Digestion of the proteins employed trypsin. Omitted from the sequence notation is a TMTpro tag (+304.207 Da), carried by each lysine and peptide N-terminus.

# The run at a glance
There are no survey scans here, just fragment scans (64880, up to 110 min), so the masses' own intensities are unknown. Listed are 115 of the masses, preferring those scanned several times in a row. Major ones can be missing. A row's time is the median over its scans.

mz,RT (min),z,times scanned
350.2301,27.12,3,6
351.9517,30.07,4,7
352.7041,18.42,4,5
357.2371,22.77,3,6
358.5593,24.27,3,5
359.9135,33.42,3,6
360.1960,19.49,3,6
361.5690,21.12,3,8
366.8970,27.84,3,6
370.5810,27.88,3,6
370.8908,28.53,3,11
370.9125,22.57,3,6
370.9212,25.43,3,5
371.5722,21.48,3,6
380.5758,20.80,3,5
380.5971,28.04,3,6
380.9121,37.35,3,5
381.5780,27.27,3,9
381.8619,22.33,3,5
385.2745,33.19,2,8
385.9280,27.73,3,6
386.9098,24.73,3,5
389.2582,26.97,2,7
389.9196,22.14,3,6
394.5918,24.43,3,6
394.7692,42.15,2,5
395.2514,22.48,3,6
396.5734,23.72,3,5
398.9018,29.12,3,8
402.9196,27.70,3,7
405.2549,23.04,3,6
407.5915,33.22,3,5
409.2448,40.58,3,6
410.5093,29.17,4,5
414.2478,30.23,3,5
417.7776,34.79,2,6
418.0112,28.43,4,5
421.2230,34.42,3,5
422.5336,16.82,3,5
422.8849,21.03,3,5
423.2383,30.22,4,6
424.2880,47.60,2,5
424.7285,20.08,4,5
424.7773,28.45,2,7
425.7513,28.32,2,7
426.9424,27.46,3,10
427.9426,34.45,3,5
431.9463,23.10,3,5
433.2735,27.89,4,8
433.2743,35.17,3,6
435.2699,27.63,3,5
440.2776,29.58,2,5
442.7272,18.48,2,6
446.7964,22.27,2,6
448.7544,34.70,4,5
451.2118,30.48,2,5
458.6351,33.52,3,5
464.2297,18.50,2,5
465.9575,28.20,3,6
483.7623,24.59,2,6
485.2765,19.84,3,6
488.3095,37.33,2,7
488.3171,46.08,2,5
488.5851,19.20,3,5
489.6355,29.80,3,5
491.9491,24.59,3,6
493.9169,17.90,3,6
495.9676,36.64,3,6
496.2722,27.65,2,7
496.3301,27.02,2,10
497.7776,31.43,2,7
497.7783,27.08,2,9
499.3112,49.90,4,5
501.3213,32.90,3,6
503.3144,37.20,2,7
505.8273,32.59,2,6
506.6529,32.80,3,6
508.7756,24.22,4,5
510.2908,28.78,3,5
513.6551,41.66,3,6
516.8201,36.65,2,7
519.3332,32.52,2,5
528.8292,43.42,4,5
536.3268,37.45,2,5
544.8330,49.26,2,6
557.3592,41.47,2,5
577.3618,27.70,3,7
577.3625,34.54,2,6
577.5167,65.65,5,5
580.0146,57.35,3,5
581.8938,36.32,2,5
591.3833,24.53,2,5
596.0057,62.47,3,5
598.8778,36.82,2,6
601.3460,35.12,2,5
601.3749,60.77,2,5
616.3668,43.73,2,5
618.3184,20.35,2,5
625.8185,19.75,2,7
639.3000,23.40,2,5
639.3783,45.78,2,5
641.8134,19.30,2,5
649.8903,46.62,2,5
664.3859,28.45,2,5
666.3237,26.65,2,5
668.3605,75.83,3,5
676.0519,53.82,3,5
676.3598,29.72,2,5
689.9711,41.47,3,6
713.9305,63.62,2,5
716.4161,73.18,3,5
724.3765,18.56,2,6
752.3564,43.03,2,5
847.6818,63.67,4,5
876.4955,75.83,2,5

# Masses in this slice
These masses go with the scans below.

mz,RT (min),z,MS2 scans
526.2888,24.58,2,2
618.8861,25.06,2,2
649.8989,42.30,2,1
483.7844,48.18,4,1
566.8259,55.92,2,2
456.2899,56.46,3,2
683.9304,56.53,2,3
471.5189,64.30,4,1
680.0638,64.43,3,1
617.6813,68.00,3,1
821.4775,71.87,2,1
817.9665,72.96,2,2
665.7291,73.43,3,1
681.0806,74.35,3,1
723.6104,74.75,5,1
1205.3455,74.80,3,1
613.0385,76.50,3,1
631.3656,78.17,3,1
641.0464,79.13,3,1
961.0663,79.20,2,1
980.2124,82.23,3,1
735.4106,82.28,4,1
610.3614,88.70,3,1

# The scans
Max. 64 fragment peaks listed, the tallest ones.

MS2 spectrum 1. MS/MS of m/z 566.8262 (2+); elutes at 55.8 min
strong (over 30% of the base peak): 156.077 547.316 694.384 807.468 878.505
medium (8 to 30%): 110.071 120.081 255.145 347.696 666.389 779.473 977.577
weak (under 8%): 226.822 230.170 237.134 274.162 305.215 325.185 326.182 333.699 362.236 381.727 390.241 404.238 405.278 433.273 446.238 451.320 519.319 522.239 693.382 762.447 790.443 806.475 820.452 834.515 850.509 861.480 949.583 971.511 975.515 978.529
Assigned peaks:
y1 +H: 156.077
y2 +V: 255.145
y3 +A: 326.182
b1 +G: 362.236
b2 +A: 433.273
b3 +N: 547.316
b4 +F: 694.384
b5 +I: 807.468
b6 +A: 878.505
b7 +V: 977.577
y2-18: 237.134
b5-17: 790.443
b6-17: 861.480
a2: 405.278
a3: 519.319
a4: 666.389
a5: 779.473
a6: 850.509
a7: 949.583
ANFI internal: 446.238
Imm-H: 110.071
Imm-F: 120.081
intact tag: 305.215
Candidate sequences:
- GANFIAVH	0.99

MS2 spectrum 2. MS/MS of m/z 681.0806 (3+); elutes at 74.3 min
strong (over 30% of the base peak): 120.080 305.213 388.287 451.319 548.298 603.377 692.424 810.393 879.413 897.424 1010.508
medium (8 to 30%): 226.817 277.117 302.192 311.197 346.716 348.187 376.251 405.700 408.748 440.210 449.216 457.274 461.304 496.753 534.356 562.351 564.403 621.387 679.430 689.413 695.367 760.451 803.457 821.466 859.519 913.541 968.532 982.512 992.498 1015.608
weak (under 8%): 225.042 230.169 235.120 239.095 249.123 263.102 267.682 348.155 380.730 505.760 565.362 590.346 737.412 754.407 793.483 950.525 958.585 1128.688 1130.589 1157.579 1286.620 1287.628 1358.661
Assigned peaks:
y1 +K: 451.319
y2 +I: 564.403
y3 +N[Deamidated]: 679.430
y4^2 +H: 408.748
y5 +P: 913.541
y5^2: 457.274
b4: 689.413
b5 +A: 760.451
b6 +V: 859.519
b7 +V: 958.585
b8 +G: 1015.608
b9 +I: 1128.688
intact tag: 305.213
Candidate sequences:
- IAEAAVVGIPHN[Deamidated]IK	0.98

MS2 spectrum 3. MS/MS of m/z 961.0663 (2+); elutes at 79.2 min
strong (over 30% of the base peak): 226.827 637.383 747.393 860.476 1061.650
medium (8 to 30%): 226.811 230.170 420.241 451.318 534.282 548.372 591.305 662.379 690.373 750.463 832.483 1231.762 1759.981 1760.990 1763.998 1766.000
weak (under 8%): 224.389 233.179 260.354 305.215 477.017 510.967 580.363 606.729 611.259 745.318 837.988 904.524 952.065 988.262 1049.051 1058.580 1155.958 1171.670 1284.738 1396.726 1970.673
Assigned peaks:
y1 +K: 451.318
y2 +E: 580.363
y3 +G: 637.383
y4 +L: 750.463
y7 +PTI: 1061.650
y9 +GI: 1231.762
b1 +D: 420.241
b2 +N: 534.282
b3 +G: 591.305
b4 +V: 690.373
b5 +G: 747.393
b6 +I: 860.476
b8 +PT: 1058.580
b9 +I: 1171.670
b10 +L: 1284.738
a4: 662.379
a6: 832.483
precursor-18^2: 952.065
intact tag: 305.215
Candidate sequences:
- DNGVGIPTILGEK	0.99

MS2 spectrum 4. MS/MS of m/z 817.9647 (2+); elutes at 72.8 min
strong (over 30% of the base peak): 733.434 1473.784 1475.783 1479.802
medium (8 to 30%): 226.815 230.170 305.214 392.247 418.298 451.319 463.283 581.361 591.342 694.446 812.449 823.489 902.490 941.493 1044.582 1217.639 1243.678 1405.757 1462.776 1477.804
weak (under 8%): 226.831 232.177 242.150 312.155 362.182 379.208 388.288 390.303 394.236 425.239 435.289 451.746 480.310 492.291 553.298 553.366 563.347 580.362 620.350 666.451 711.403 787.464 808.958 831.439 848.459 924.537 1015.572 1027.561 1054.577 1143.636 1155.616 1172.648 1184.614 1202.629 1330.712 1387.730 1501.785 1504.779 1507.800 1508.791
Assigned peaks:
y3 +FGR: 379.208
y4 +I: 492.291
y5 +Q: 620.350
y6 +I: 733.434
y7 +D: 848.459
y9 +PV: 1044.582
y10 +Q: 1172.648
y11 +A: 1243.678
b1 +S: 392.247
b2 +A: 463.283
b3 +Q: 591.342
b5 +PV: 787.464
b6 +D: 902.490
b7 +I: 1015.572
b8 +Q: 1143.636
y3-17: 362.182
y7-17: 831.439
y9-17: 1027.561
y10-17: 1155.616
a2: 435.289
a3: 563.347
precursor-18^2: 808.958
PVD internal: 312.155
PVDI internal: 425.239
PVDIQ internal: 553.298
intact tag: 305.214
Candidate sequences:
- SAQPVDIQIFGR	0.99
Probable co-eluting peptide: LYIETMEK (2+, m/z 817.97): y1 451.319, y2 580.362, b2 581.361, b3 694.446, y3 711.403, y4 812.449, b4 823.489, b5 924.537, y5 941.493, y6 1054.577, b7 1184.614, y7 1217.639

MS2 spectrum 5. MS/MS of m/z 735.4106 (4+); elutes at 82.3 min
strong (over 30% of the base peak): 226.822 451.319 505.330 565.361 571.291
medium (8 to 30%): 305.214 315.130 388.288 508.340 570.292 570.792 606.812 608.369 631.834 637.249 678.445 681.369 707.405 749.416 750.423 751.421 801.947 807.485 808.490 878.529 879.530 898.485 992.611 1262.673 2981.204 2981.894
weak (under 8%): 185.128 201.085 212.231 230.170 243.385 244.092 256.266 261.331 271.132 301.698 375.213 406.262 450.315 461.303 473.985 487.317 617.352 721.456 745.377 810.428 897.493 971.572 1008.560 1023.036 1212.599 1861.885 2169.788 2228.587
Assigned peaks:
y1 +K: 451.319
y2 +G: 508.340
y8: 1262.673
y8^2: 631.834
y9^2 +V: 681.369
y11^2 +IQ: 801.947
b2 +GV: 461.303
b3 +F: 608.369
b4 +I: 721.456
b6 +GT: 879.530
b7 +E: 1008.560
intact tag: 305.214
Candidate sequences:
- GVFIGTESQIIQVPDHEYLGK	0.99
Probable co-eluting peptide: TVPM[Oxidation]FNEALAELNK (3+, m/z 734.41): b2 505.330, y2 565.361, y3 678.445, b4 749.416, y4 807.485, y5 878.529

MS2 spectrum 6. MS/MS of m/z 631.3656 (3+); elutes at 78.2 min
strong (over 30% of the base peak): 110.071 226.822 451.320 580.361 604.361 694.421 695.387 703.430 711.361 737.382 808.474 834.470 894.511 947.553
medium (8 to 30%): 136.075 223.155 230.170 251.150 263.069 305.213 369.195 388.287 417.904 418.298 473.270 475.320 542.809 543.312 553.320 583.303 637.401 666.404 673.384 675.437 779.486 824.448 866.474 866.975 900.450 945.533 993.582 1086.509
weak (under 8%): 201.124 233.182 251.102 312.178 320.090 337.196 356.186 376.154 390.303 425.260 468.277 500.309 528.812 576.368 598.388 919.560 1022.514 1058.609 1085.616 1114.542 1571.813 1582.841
Assigned peaks:
y1 +K: 451.320
y2 +E: 580.361
y3 +D: 695.387
y4 +I: 808.474
y5 +H: 945.533
y5^2: 473.270
y6 +L: 1058.609
b1 +L: 418.298
b2 +G: 475.320
b3 +E: 604.361
b4 +V: 703.430
b5 +M: 834.470
b6 +L: 947.553
b7^2 +H: 542.809
a1: 390.303
a3: 576.368
a4: 675.437
a6: 919.560
LH-28 internal: 223.155
LH internal: 251.150
Imm-H: 110.071
intact tag: 305.213
b7^2 13C: 543.312
Candidate sequences:
- LGEVMLHIDEK	0.99
Probable co-eluting peptide: YDQLM[Oxidation]DLGWK (3+, m/z 631.67): b2 583.303, y2 637.401, y3 694.421, b3 711.361, b4 824.448, b6 1086.509

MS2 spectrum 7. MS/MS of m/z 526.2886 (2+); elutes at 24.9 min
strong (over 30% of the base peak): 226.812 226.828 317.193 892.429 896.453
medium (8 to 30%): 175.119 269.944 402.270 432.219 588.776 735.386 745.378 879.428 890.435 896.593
Assigned peaks: none made
Candidate sequences: none found

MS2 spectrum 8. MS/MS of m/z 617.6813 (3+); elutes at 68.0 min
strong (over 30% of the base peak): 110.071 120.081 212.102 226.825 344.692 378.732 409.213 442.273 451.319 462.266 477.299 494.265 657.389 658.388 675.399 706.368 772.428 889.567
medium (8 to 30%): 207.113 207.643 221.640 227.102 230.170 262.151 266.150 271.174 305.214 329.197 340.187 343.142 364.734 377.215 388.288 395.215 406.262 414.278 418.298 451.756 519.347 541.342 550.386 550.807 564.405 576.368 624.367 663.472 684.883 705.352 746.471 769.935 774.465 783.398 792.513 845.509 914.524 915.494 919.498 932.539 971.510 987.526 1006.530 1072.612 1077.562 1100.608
Assigned peaks:
y4: 462.266
y6 +PV: 658.388
y7 +N: 772.428
y8 +F: 919.498
y9 +S: 1006.530
y10 +A: 1077.562
b1 +T: 406.262
b2 +A: 477.299
b4 +PT: 675.399
b5 +V: 774.465
b6 +A: 845.509
b7 +S: 932.539
b4-18: 657.389
b7-18: 914.524
a5: 746.471
Imm-F: 120.081
intact tag: 305.214
Candidate sequences:
- TAPTVASFNPVTSVR	0.99
Probable co-eluting peptide: HVM[Oxidation]ELGIPNMHPELVK (4+, m/z 617.85): y1 451.319, b2 541.342, y2 550.386, y3 663.472, y4 792.513, y5 889.567, b6 987.526, b7 1100.608

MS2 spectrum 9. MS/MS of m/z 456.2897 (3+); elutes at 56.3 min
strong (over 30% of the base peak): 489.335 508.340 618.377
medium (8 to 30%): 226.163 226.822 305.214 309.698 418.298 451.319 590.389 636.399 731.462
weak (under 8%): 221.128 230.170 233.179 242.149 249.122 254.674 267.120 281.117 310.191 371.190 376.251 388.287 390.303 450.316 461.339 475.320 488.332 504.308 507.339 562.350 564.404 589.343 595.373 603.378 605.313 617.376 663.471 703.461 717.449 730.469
Assigned peaks:
y1 +K: 451.319
y1^2: 226.163
y2 +G: 508.340
y2^2: 254.674
y3 +Q: 636.399
b1 +I: 418.298
b2 +A: 489.335
b3 +E: 618.377
b4 +I: 731.462
y3-17^2: 310.191
a1: 390.303
a2: 461.339
IQ internal: 242.149
EIQ internal: 371.190
intact tag: 305.214
Candidate sequences:
- IAEIQGK	0.95

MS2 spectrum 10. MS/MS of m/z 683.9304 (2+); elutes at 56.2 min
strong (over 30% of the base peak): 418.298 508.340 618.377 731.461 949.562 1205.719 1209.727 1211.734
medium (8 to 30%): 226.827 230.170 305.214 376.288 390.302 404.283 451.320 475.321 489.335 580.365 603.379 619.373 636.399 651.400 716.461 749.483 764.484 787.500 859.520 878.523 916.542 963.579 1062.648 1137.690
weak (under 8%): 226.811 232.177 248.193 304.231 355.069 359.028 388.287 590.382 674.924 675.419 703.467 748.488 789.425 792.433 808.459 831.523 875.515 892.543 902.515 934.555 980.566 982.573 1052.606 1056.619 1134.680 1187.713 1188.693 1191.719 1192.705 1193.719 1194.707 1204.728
The same neutral mass as scan 9, at another charge and at about the same time. The peaks in common include that scan's b1, b2, b3, b4, y1, y2 and y3.
Assigned peaks:
y1 +K: 451.320
y2 +G: 508.340
y3 +Q: 636.399
y4 +I: 749.483
y5 +E: 878.523
y6 +A: 949.562
b1 +I: 418.298
b2 +A: 489.335
b3 +E: 618.377
b4 +I: 731.461
b5 +Q: 859.520
b6 +G: 916.542
y3-17: 619.373
a1: 390.302
a3: 590.382
a4: 703.467
a5: 831.523
precursor-18^2: 674.924
precursor-17^2: 675.419
intact tag: 305.214
Candidate sequences:
- IAEIQGK	0.99

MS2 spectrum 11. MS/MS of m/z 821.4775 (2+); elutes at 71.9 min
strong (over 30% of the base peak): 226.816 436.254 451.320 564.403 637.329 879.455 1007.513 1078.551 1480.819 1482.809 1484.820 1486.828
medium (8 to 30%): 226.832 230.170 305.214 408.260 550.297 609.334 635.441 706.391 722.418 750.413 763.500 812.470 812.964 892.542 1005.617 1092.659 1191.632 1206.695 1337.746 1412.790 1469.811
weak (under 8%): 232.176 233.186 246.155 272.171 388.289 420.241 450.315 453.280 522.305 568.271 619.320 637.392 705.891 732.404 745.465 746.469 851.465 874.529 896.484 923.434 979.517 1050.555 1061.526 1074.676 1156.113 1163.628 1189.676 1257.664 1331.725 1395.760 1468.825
Assigned peaks:
y1 +K: 451.320
y2 +L: 564.403
y3 +A: 635.441
y4 +Q: 763.500
y5 +E: 892.542
y6 +I: 1005.617
y7 +S: 1092.659
y8 +N: 1206.695
b1 +M: 436.254
b2 +N: 550.297
b3 +S: 637.329
b4 +I: 750.413
b5 +E: 879.455
b6 +Q: 1007.513
b7 +A: 1078.551
b8 +L: 1191.632
y4-17: 746.469
y5-18: 874.529
y8-17: 1189.676
b3-18: 619.320
b4-18: 732.404
b7-17: 1061.526
a1: 408.260
a2: 522.305
a3: 609.334
a4: 722.418
a5: 851.465
a6: 979.517
a7: 1050.555
precursor-18^2: 812.470
precursor-17^2: 812.964
intact tag: 305.214
Candidate sequences:
- MNSIEQALK	0.99

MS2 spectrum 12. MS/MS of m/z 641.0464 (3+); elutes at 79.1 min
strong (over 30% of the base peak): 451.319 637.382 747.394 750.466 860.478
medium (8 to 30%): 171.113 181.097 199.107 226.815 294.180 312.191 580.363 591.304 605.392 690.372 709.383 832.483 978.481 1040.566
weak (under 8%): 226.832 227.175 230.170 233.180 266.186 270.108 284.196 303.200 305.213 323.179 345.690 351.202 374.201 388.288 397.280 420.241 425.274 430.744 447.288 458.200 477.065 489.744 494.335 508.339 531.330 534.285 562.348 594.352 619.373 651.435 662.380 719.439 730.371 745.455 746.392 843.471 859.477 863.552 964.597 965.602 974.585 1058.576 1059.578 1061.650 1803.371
The same neutral mass as scan 3, at another charge and at about the same time. The peaks in common include scan 3's b5, b6, b8, y1, y2, y3, y4 and y7.
Assigned peaks:
y1 +K: 451.319
y2 +E: 580.363
y3 +G: 637.382
y4 +L: 750.466
y5 +I: 863.552
y6 +T: 964.597
y7 +P: 1061.650
y7^2: 531.330
b1 +D: 420.241
b2 +N: 534.285
b3 +G: 591.304
b4 +V: 690.372
b5 +G: 747.394
b6 +I: 860.478
b8 +PT: 1058.576
y2-18: 562.348
y3-18: 619.373
b5-17: 730.371
b8-18: 1040.566
a4: 662.380
a6: 832.483
GI internal: 171.113
PT-18 internal: 181.097
PT internal: 199.107
IL internal: 227.175
ILG internal: 284.196
IPT-18 internal: 294.180
IPT internal: 312.191
IPTI internal: 425.274
intact tag: 305.213
y6 13C: 965.602
b8 13C: 1059.578
Candidate sequences:
- DNGVGIPTILGEK	0.99
Probable co-eluting peptide: AAFDPDGLLNPGK (3+, m/z 641.70): b2 447.288, y2 508.339, b3 594.352, y3 605.392, b4 709.383, y4 719.439, b7 978.481

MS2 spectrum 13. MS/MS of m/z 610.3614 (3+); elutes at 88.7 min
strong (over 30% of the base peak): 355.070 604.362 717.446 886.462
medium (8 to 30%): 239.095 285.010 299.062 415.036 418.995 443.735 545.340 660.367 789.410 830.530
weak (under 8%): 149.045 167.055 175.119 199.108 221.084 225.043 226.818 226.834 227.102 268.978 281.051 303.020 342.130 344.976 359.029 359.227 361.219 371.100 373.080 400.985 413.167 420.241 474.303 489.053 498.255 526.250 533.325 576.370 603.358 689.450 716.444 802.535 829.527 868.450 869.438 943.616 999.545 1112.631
Assigned peaks:
y1 +R: 175.119
y3 +SV: 361.219
y4 +I: 474.303
y5 +A: 545.340
y6 +D: 660.367
y7 +E: 789.410
y8 +P: 886.462
y8^2: 443.735
y9 +L: 999.545
y10 +L: 1112.631
b1 +D: 420.241
b2 +L: 533.325
b3 +A: 604.362
b4 +L: 717.446
b5 +L: 830.530
b6 +L: 943.616
y8-18: 868.450
y8-17: 869.438
a3: 576.370
a4: 689.450
a5: 802.535
PE-28 internal: 199.108
PE internal: 227.102
PED internal: 342.130
PEDA internal: 413.167
PEDAI internal: 526.250
Candidate sequences:
- DLALLLPEDAISVR	0.99

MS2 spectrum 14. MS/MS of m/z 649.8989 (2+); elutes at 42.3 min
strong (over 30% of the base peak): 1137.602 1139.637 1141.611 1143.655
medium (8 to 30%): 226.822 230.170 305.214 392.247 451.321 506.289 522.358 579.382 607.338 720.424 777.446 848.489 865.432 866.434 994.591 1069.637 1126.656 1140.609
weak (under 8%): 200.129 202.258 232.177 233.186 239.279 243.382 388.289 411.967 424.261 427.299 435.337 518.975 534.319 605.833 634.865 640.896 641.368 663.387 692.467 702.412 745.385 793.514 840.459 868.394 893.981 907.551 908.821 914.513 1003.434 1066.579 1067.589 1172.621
Assigned peaks:
y1 +K: 451.321
y2 +A: 522.358
y3 +G: 579.382
y4 +L: 692.467
y5 +T: 793.514
y6 +N: 907.551
b1 +S: 392.247
b2 +N: 506.289
b3 +T: 607.338
b4 +L: 720.424
b5 +G: 777.446
b6 +A: 848.489
b4-18: 702.412
precursor-18^2: 640.896
intact tag: 305.214
Candidate sequences:
- SNTLGAK	0.99

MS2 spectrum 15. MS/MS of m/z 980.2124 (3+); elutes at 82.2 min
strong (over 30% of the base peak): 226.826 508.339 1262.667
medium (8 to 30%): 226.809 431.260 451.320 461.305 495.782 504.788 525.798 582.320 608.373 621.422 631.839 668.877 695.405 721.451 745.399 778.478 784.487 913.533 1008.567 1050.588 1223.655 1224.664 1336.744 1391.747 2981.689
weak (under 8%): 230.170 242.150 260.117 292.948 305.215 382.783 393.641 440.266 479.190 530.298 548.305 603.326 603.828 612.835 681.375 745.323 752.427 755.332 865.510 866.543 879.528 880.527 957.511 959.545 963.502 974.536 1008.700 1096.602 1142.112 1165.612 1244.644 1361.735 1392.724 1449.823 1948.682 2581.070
The same neutral mass as scan 5, at another charge and at about the same time. The peaks in common include that scan's b4, b6, b7, y1, y2, y8, y8^2 and y9^2.
Assigned peaks:
y1 +K: 451.320
y2 +G: 508.339
y3 +L: 621.422
y4 +Y: 784.487
y5 +E: 913.533
y6 +H: 1050.588
y6^2: 525.798
y7 +D: 1165.612
y8 +P: 1262.667
y8^2: 631.839
y9 +V: 1361.735
y9^2: 681.375
y10^2 +Q: 745.399
b2 +GV: 461.305
b3 +F: 608.373
b4 +I: 721.451
b5 +G: 778.478
b6 +T: 879.528
b7 +E: 1008.567
b9 +SQ: 1223.655
b10 +I: 1336.744
b11 +I: 1449.823
b20^2: 1244.644
y14-17^2: 957.511
precursor-17^3: 974.536
QI internal: 242.150
PDHE internal: 479.190
PDHEYL internal: 755.332
intact tag: 305.215
b9 13C: 1224.664
Candidate sequences:
- GVFIGTESQIIQVPDHEYLGK	0.99

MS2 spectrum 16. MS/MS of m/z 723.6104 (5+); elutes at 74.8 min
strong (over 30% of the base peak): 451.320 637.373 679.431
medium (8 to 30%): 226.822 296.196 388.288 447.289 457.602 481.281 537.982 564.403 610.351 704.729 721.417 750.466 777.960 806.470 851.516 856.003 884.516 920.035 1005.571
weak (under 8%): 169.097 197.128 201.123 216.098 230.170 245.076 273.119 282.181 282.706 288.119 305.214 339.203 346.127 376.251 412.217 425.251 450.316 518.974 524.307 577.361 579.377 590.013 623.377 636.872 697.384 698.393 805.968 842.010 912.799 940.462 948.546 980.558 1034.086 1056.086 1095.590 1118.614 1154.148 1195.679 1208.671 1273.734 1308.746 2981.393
Assigned peaks:
y1 +K: 451.320
y2 +I: 564.403
y2^2: 282.706
y3 +D: 679.431
y4 +A: 750.466
y5 +T: 851.516
y6 +E: 980.558
y7 +D: 1095.590
y8 +I: 1208.671
b1 +A: 376.251
b2 +A: 447.289
b3 +Y: 610.351
b4 +S: 697.384
b7 +SGK: 1273.734
b7^2: 637.373
b9^2 +PA: 721.417
b10^2 +I: 777.960
b11^2 +G: 806.470
b12^2 +V: 856.003
b13^2 +G: 884.516
b14^2 +A: 920.035
b15^2 +G: 948.546
b16^2 +N: 1005.571
b17^2 +T: 1056.086
b19^2 +PV: 1154.148
b22-18^2: 1308.746
PA internal: 169.097
PV internal: 197.128
NT internal: 216.098
DE internal: 245.076
GNT internal: 273.119
PAI internal: 282.181
TAD internal: 288.119
PVV internal: 296.196
PAIG internal: 339.203
DET internal: 346.127
NTPV internal: 412.217
PVVID internal: 524.307
SGK internal: 577.361
intact tag: 305.214
Candidate sequences:
- AAYSSGKPAIGVGAGNTPVVIDETADIK	0.99

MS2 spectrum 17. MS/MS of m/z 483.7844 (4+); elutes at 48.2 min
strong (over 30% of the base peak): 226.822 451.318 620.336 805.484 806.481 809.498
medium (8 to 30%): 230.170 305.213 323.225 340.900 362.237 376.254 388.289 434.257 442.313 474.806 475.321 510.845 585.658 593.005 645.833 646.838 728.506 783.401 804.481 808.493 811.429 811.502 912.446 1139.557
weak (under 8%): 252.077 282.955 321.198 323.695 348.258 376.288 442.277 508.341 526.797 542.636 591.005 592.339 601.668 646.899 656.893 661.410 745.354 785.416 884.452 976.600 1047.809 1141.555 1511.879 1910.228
Assigned peaks:
y1 +K: 451.318
y2^2 +K: 442.313
y3^2 +H: 510.845
y3^3: 340.900
y5^2 +YE: 656.893
b1 +E: 434.257
b2 +W: 620.336
b3 +Y: 783.401
b4 +E: 912.446
a2: 592.339
a4: 884.452
intact tag: 305.213
Candidate sequences:
- EWYEHKK	0.99

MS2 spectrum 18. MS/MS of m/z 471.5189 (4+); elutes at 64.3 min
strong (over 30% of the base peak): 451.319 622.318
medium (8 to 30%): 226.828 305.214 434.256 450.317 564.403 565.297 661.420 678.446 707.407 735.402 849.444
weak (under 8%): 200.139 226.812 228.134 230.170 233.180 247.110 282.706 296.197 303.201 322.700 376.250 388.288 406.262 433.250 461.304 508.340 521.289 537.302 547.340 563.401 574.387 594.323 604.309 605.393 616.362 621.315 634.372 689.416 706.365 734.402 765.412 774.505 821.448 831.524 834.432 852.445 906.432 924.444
Assigned peaks:
y1 +K: 451.319
y2 +G: 508.340
y3 +P: 605.393
y3^2: 303.201
b2 +SE: 521.289
b4 +QG: 706.365
b6 +MS: 924.444
b6-18: 906.432
intact tag: 305.214
Candidate sequences:
- SEQGMSLLQPGK	0.98
Probable co-eluting peptide: EMGLNIK (3+, m/z 471.62): y2 564.403, b2 565.297, b3 622.318, y3 678.446, b4 735.402, b5 849.444

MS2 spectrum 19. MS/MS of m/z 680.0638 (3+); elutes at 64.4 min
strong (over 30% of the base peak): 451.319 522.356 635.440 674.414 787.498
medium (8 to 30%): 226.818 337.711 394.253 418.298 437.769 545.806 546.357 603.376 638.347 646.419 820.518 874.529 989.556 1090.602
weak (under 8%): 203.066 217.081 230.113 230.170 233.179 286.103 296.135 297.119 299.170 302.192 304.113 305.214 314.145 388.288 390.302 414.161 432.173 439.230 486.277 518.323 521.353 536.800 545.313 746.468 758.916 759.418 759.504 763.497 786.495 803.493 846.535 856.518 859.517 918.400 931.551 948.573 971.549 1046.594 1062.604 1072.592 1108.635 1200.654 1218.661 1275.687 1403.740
Assigned peaks:
y1 +K: 451.319
y2 +A: 522.356
y3 +L: 635.440
y4 +Q: 763.497
y5 +G: 820.518
y6 +Q: 948.573
b1 +L: 418.298
b2 +Q: 546.357
b3 +G: 603.376
b4 +A: 674.414
b5 +L: 787.498
b6 +S: 874.529
b7 +D: 989.556
b8 +T: 1090.602
b9 +Q: 1218.661
b10 +G: 1275.687
b11 +Q: 1403.740
y4-17: 746.468
y5-17: 803.493
y6-17: 931.551
b6-18: 856.518
b7-18: 971.549
b8-18: 1072.592
b9-18: 1200.654
a1: 390.302
a4: 646.419
a5: 759.504
a6: 846.535
a8: 1062.604
SD internal: 203.066
DT internal: 217.081
TQ internal: 230.113
SDT-18 internal: 286.103
GQL internal: 299.170
SDT internal: 304.113
QGQ internal: 314.145
SDTQ internal: 432.173
intact tag: 305.214
Candidate sequences:
- LQGALSDTQGQLAK	0.99

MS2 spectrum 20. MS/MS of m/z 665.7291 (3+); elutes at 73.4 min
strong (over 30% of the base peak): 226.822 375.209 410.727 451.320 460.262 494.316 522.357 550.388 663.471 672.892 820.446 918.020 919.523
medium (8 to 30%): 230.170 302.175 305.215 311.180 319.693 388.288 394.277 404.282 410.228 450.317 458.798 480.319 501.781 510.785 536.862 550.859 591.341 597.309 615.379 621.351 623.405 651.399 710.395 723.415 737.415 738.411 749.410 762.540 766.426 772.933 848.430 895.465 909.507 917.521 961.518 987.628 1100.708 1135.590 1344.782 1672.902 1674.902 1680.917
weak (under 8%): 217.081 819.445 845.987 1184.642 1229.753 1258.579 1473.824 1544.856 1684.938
Assigned peaks:
y1 +K: 451.320
y2 +A: 522.357
y3 +E: 651.399
y4 +D: 766.426
y5 +E: 895.465
b5^2: 458.798
b6 +A: 987.628
b6^2: 494.316
b7 +L: 1100.708
b7^2: 550.859
b8 +E: 1229.753
b8^2: 615.379
b9 +D: 1344.782
b9^2: 672.892
b10 +E: 1473.824
b10^2: 737.415
b11 +A: 1544.856
b11^2: 772.933
intact tag: 305.215
Candidate sequences:
- RQLLTALEDEAK	0.99

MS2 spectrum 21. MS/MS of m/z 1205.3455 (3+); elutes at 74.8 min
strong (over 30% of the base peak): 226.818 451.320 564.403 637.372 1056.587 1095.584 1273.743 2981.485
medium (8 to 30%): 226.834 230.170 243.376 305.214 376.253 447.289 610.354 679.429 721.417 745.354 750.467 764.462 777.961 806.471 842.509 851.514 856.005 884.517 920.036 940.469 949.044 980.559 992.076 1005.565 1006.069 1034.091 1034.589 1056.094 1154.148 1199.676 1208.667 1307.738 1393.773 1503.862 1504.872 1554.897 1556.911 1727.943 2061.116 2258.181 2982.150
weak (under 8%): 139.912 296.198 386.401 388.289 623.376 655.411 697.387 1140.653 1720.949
The same neutral mass as scan 16, at another charge and at about the same time. Recurring here: scan 16's y1, y2, y3, y4, y5, y6, y7 and y8.
Assigned peaks:
y1 +K: 451.320
y2 +I: 564.403
y3 +D: 679.429
y4 +A: 750.467
y5 +T: 851.514
y6 +E: 980.559
y7 +D: 1095.584
y8 +I: 1208.667
y9 +V: 1307.738
y11 +PV: 1503.862
y26^3: 1056.587
b1 +A: 376.253
b2 +A: 447.289
b3 +Y: 610.354
b4 +S: 697.387
b7 +SGK: 1273.743
b7^2: 637.372
b9^2 +PA: 721.417
b10 +I: 1554.897
b10^2: 777.961
b11^2 +G: 806.471
b12^2 +V: 856.005
b13^2 +G: 884.517
b14^2 +A: 920.036
b16^2 +GN: 1005.565
b17^2 +T: 1056.094
b19^2 +PV: 1154.148
precursor-17^3: 1199.676
PVV internal: 296.198
intact tag: 305.214
b16^2 13C: 1006.069
y11 13C: 1504.872
Candidate sequences:
- AAYSSGKPAIGVGAGNTPVVIDETADIK	0.99

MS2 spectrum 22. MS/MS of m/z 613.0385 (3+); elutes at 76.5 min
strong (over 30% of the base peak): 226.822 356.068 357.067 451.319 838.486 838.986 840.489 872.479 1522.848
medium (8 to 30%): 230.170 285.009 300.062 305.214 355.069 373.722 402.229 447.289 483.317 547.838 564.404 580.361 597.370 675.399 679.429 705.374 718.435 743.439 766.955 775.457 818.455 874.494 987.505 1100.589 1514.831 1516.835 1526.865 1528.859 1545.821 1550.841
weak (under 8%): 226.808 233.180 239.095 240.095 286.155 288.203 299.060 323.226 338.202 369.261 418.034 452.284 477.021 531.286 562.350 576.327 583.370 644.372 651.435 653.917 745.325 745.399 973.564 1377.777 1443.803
Assigned peaks:
y2 +IR: 288.203
y4 +EN: 531.286
y5 +L: 644.372
y6 +V: 743.439
y7 +Q[Deamidated]: 872.479
y8 +D: 987.505
y9 +I: 1100.589
b1^2 +K: 369.261
b3^2 +ID: 483.317
b4^2 +Q[Deamidated]: 547.838
b5^2 +V: 597.370
b6^2 +L: 653.917
b7^2 +E: 718.435
b8^2 +N: 775.457
intact tag: 305.214
Candidate sequences:
- KIDQ[Deamidated]VLENIR	0.99

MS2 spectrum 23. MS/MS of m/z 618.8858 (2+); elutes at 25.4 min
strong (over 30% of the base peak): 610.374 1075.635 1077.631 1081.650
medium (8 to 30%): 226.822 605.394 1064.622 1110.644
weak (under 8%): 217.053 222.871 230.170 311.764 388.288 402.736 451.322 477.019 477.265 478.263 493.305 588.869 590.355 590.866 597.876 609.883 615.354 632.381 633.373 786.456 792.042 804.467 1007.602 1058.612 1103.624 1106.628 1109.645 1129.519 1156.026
Assigned peaks:
y1 +K: 451.322
y3 +PG: 605.394
b4: 632.381
b6 +PG: 786.456
b4-17: 615.354
precursor-18^2: 609.883
precursor-17^2: 610.374
Candidate sequences:
- GGGRPGK	0.80

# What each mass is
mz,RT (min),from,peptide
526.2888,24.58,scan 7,unknown
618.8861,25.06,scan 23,GGGRPGK (uncertain)
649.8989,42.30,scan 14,SNTLGAK
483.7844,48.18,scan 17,EWYEHKK
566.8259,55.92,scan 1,GANFIAVH
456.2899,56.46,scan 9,IAEIQGK
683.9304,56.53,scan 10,IAEIQGK
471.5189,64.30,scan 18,SEQGMSLLQPGK
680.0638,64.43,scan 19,LQGALSDTQGQLAK
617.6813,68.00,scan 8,TAPTVASFNPVTSVR
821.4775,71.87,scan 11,MNSIEQALK
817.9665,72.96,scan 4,SAQPVDIQIFGR
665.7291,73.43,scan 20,RQLLTALEDEAK
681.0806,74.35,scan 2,IAEAAVVGIPHN[Deamidated]IK
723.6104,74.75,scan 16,AAYSSGKPAIGVGAGNTPVVIDETADIK
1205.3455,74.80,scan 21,AAYSSGKPAIGVGAGNTPVVIDETADIK
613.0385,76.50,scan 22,KIDQ[Deamidated]VLENIR
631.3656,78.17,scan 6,LGEVMLHIDEK
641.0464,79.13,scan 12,DNGVGIPTILGEK
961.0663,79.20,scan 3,DNGVGIPTILGEK
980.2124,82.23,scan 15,GVFIGTESQIIQVPDHEYLGK
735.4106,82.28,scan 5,GVFIGTESQIIQVPDHEYLGK
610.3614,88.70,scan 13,DLALLLPEDAISVR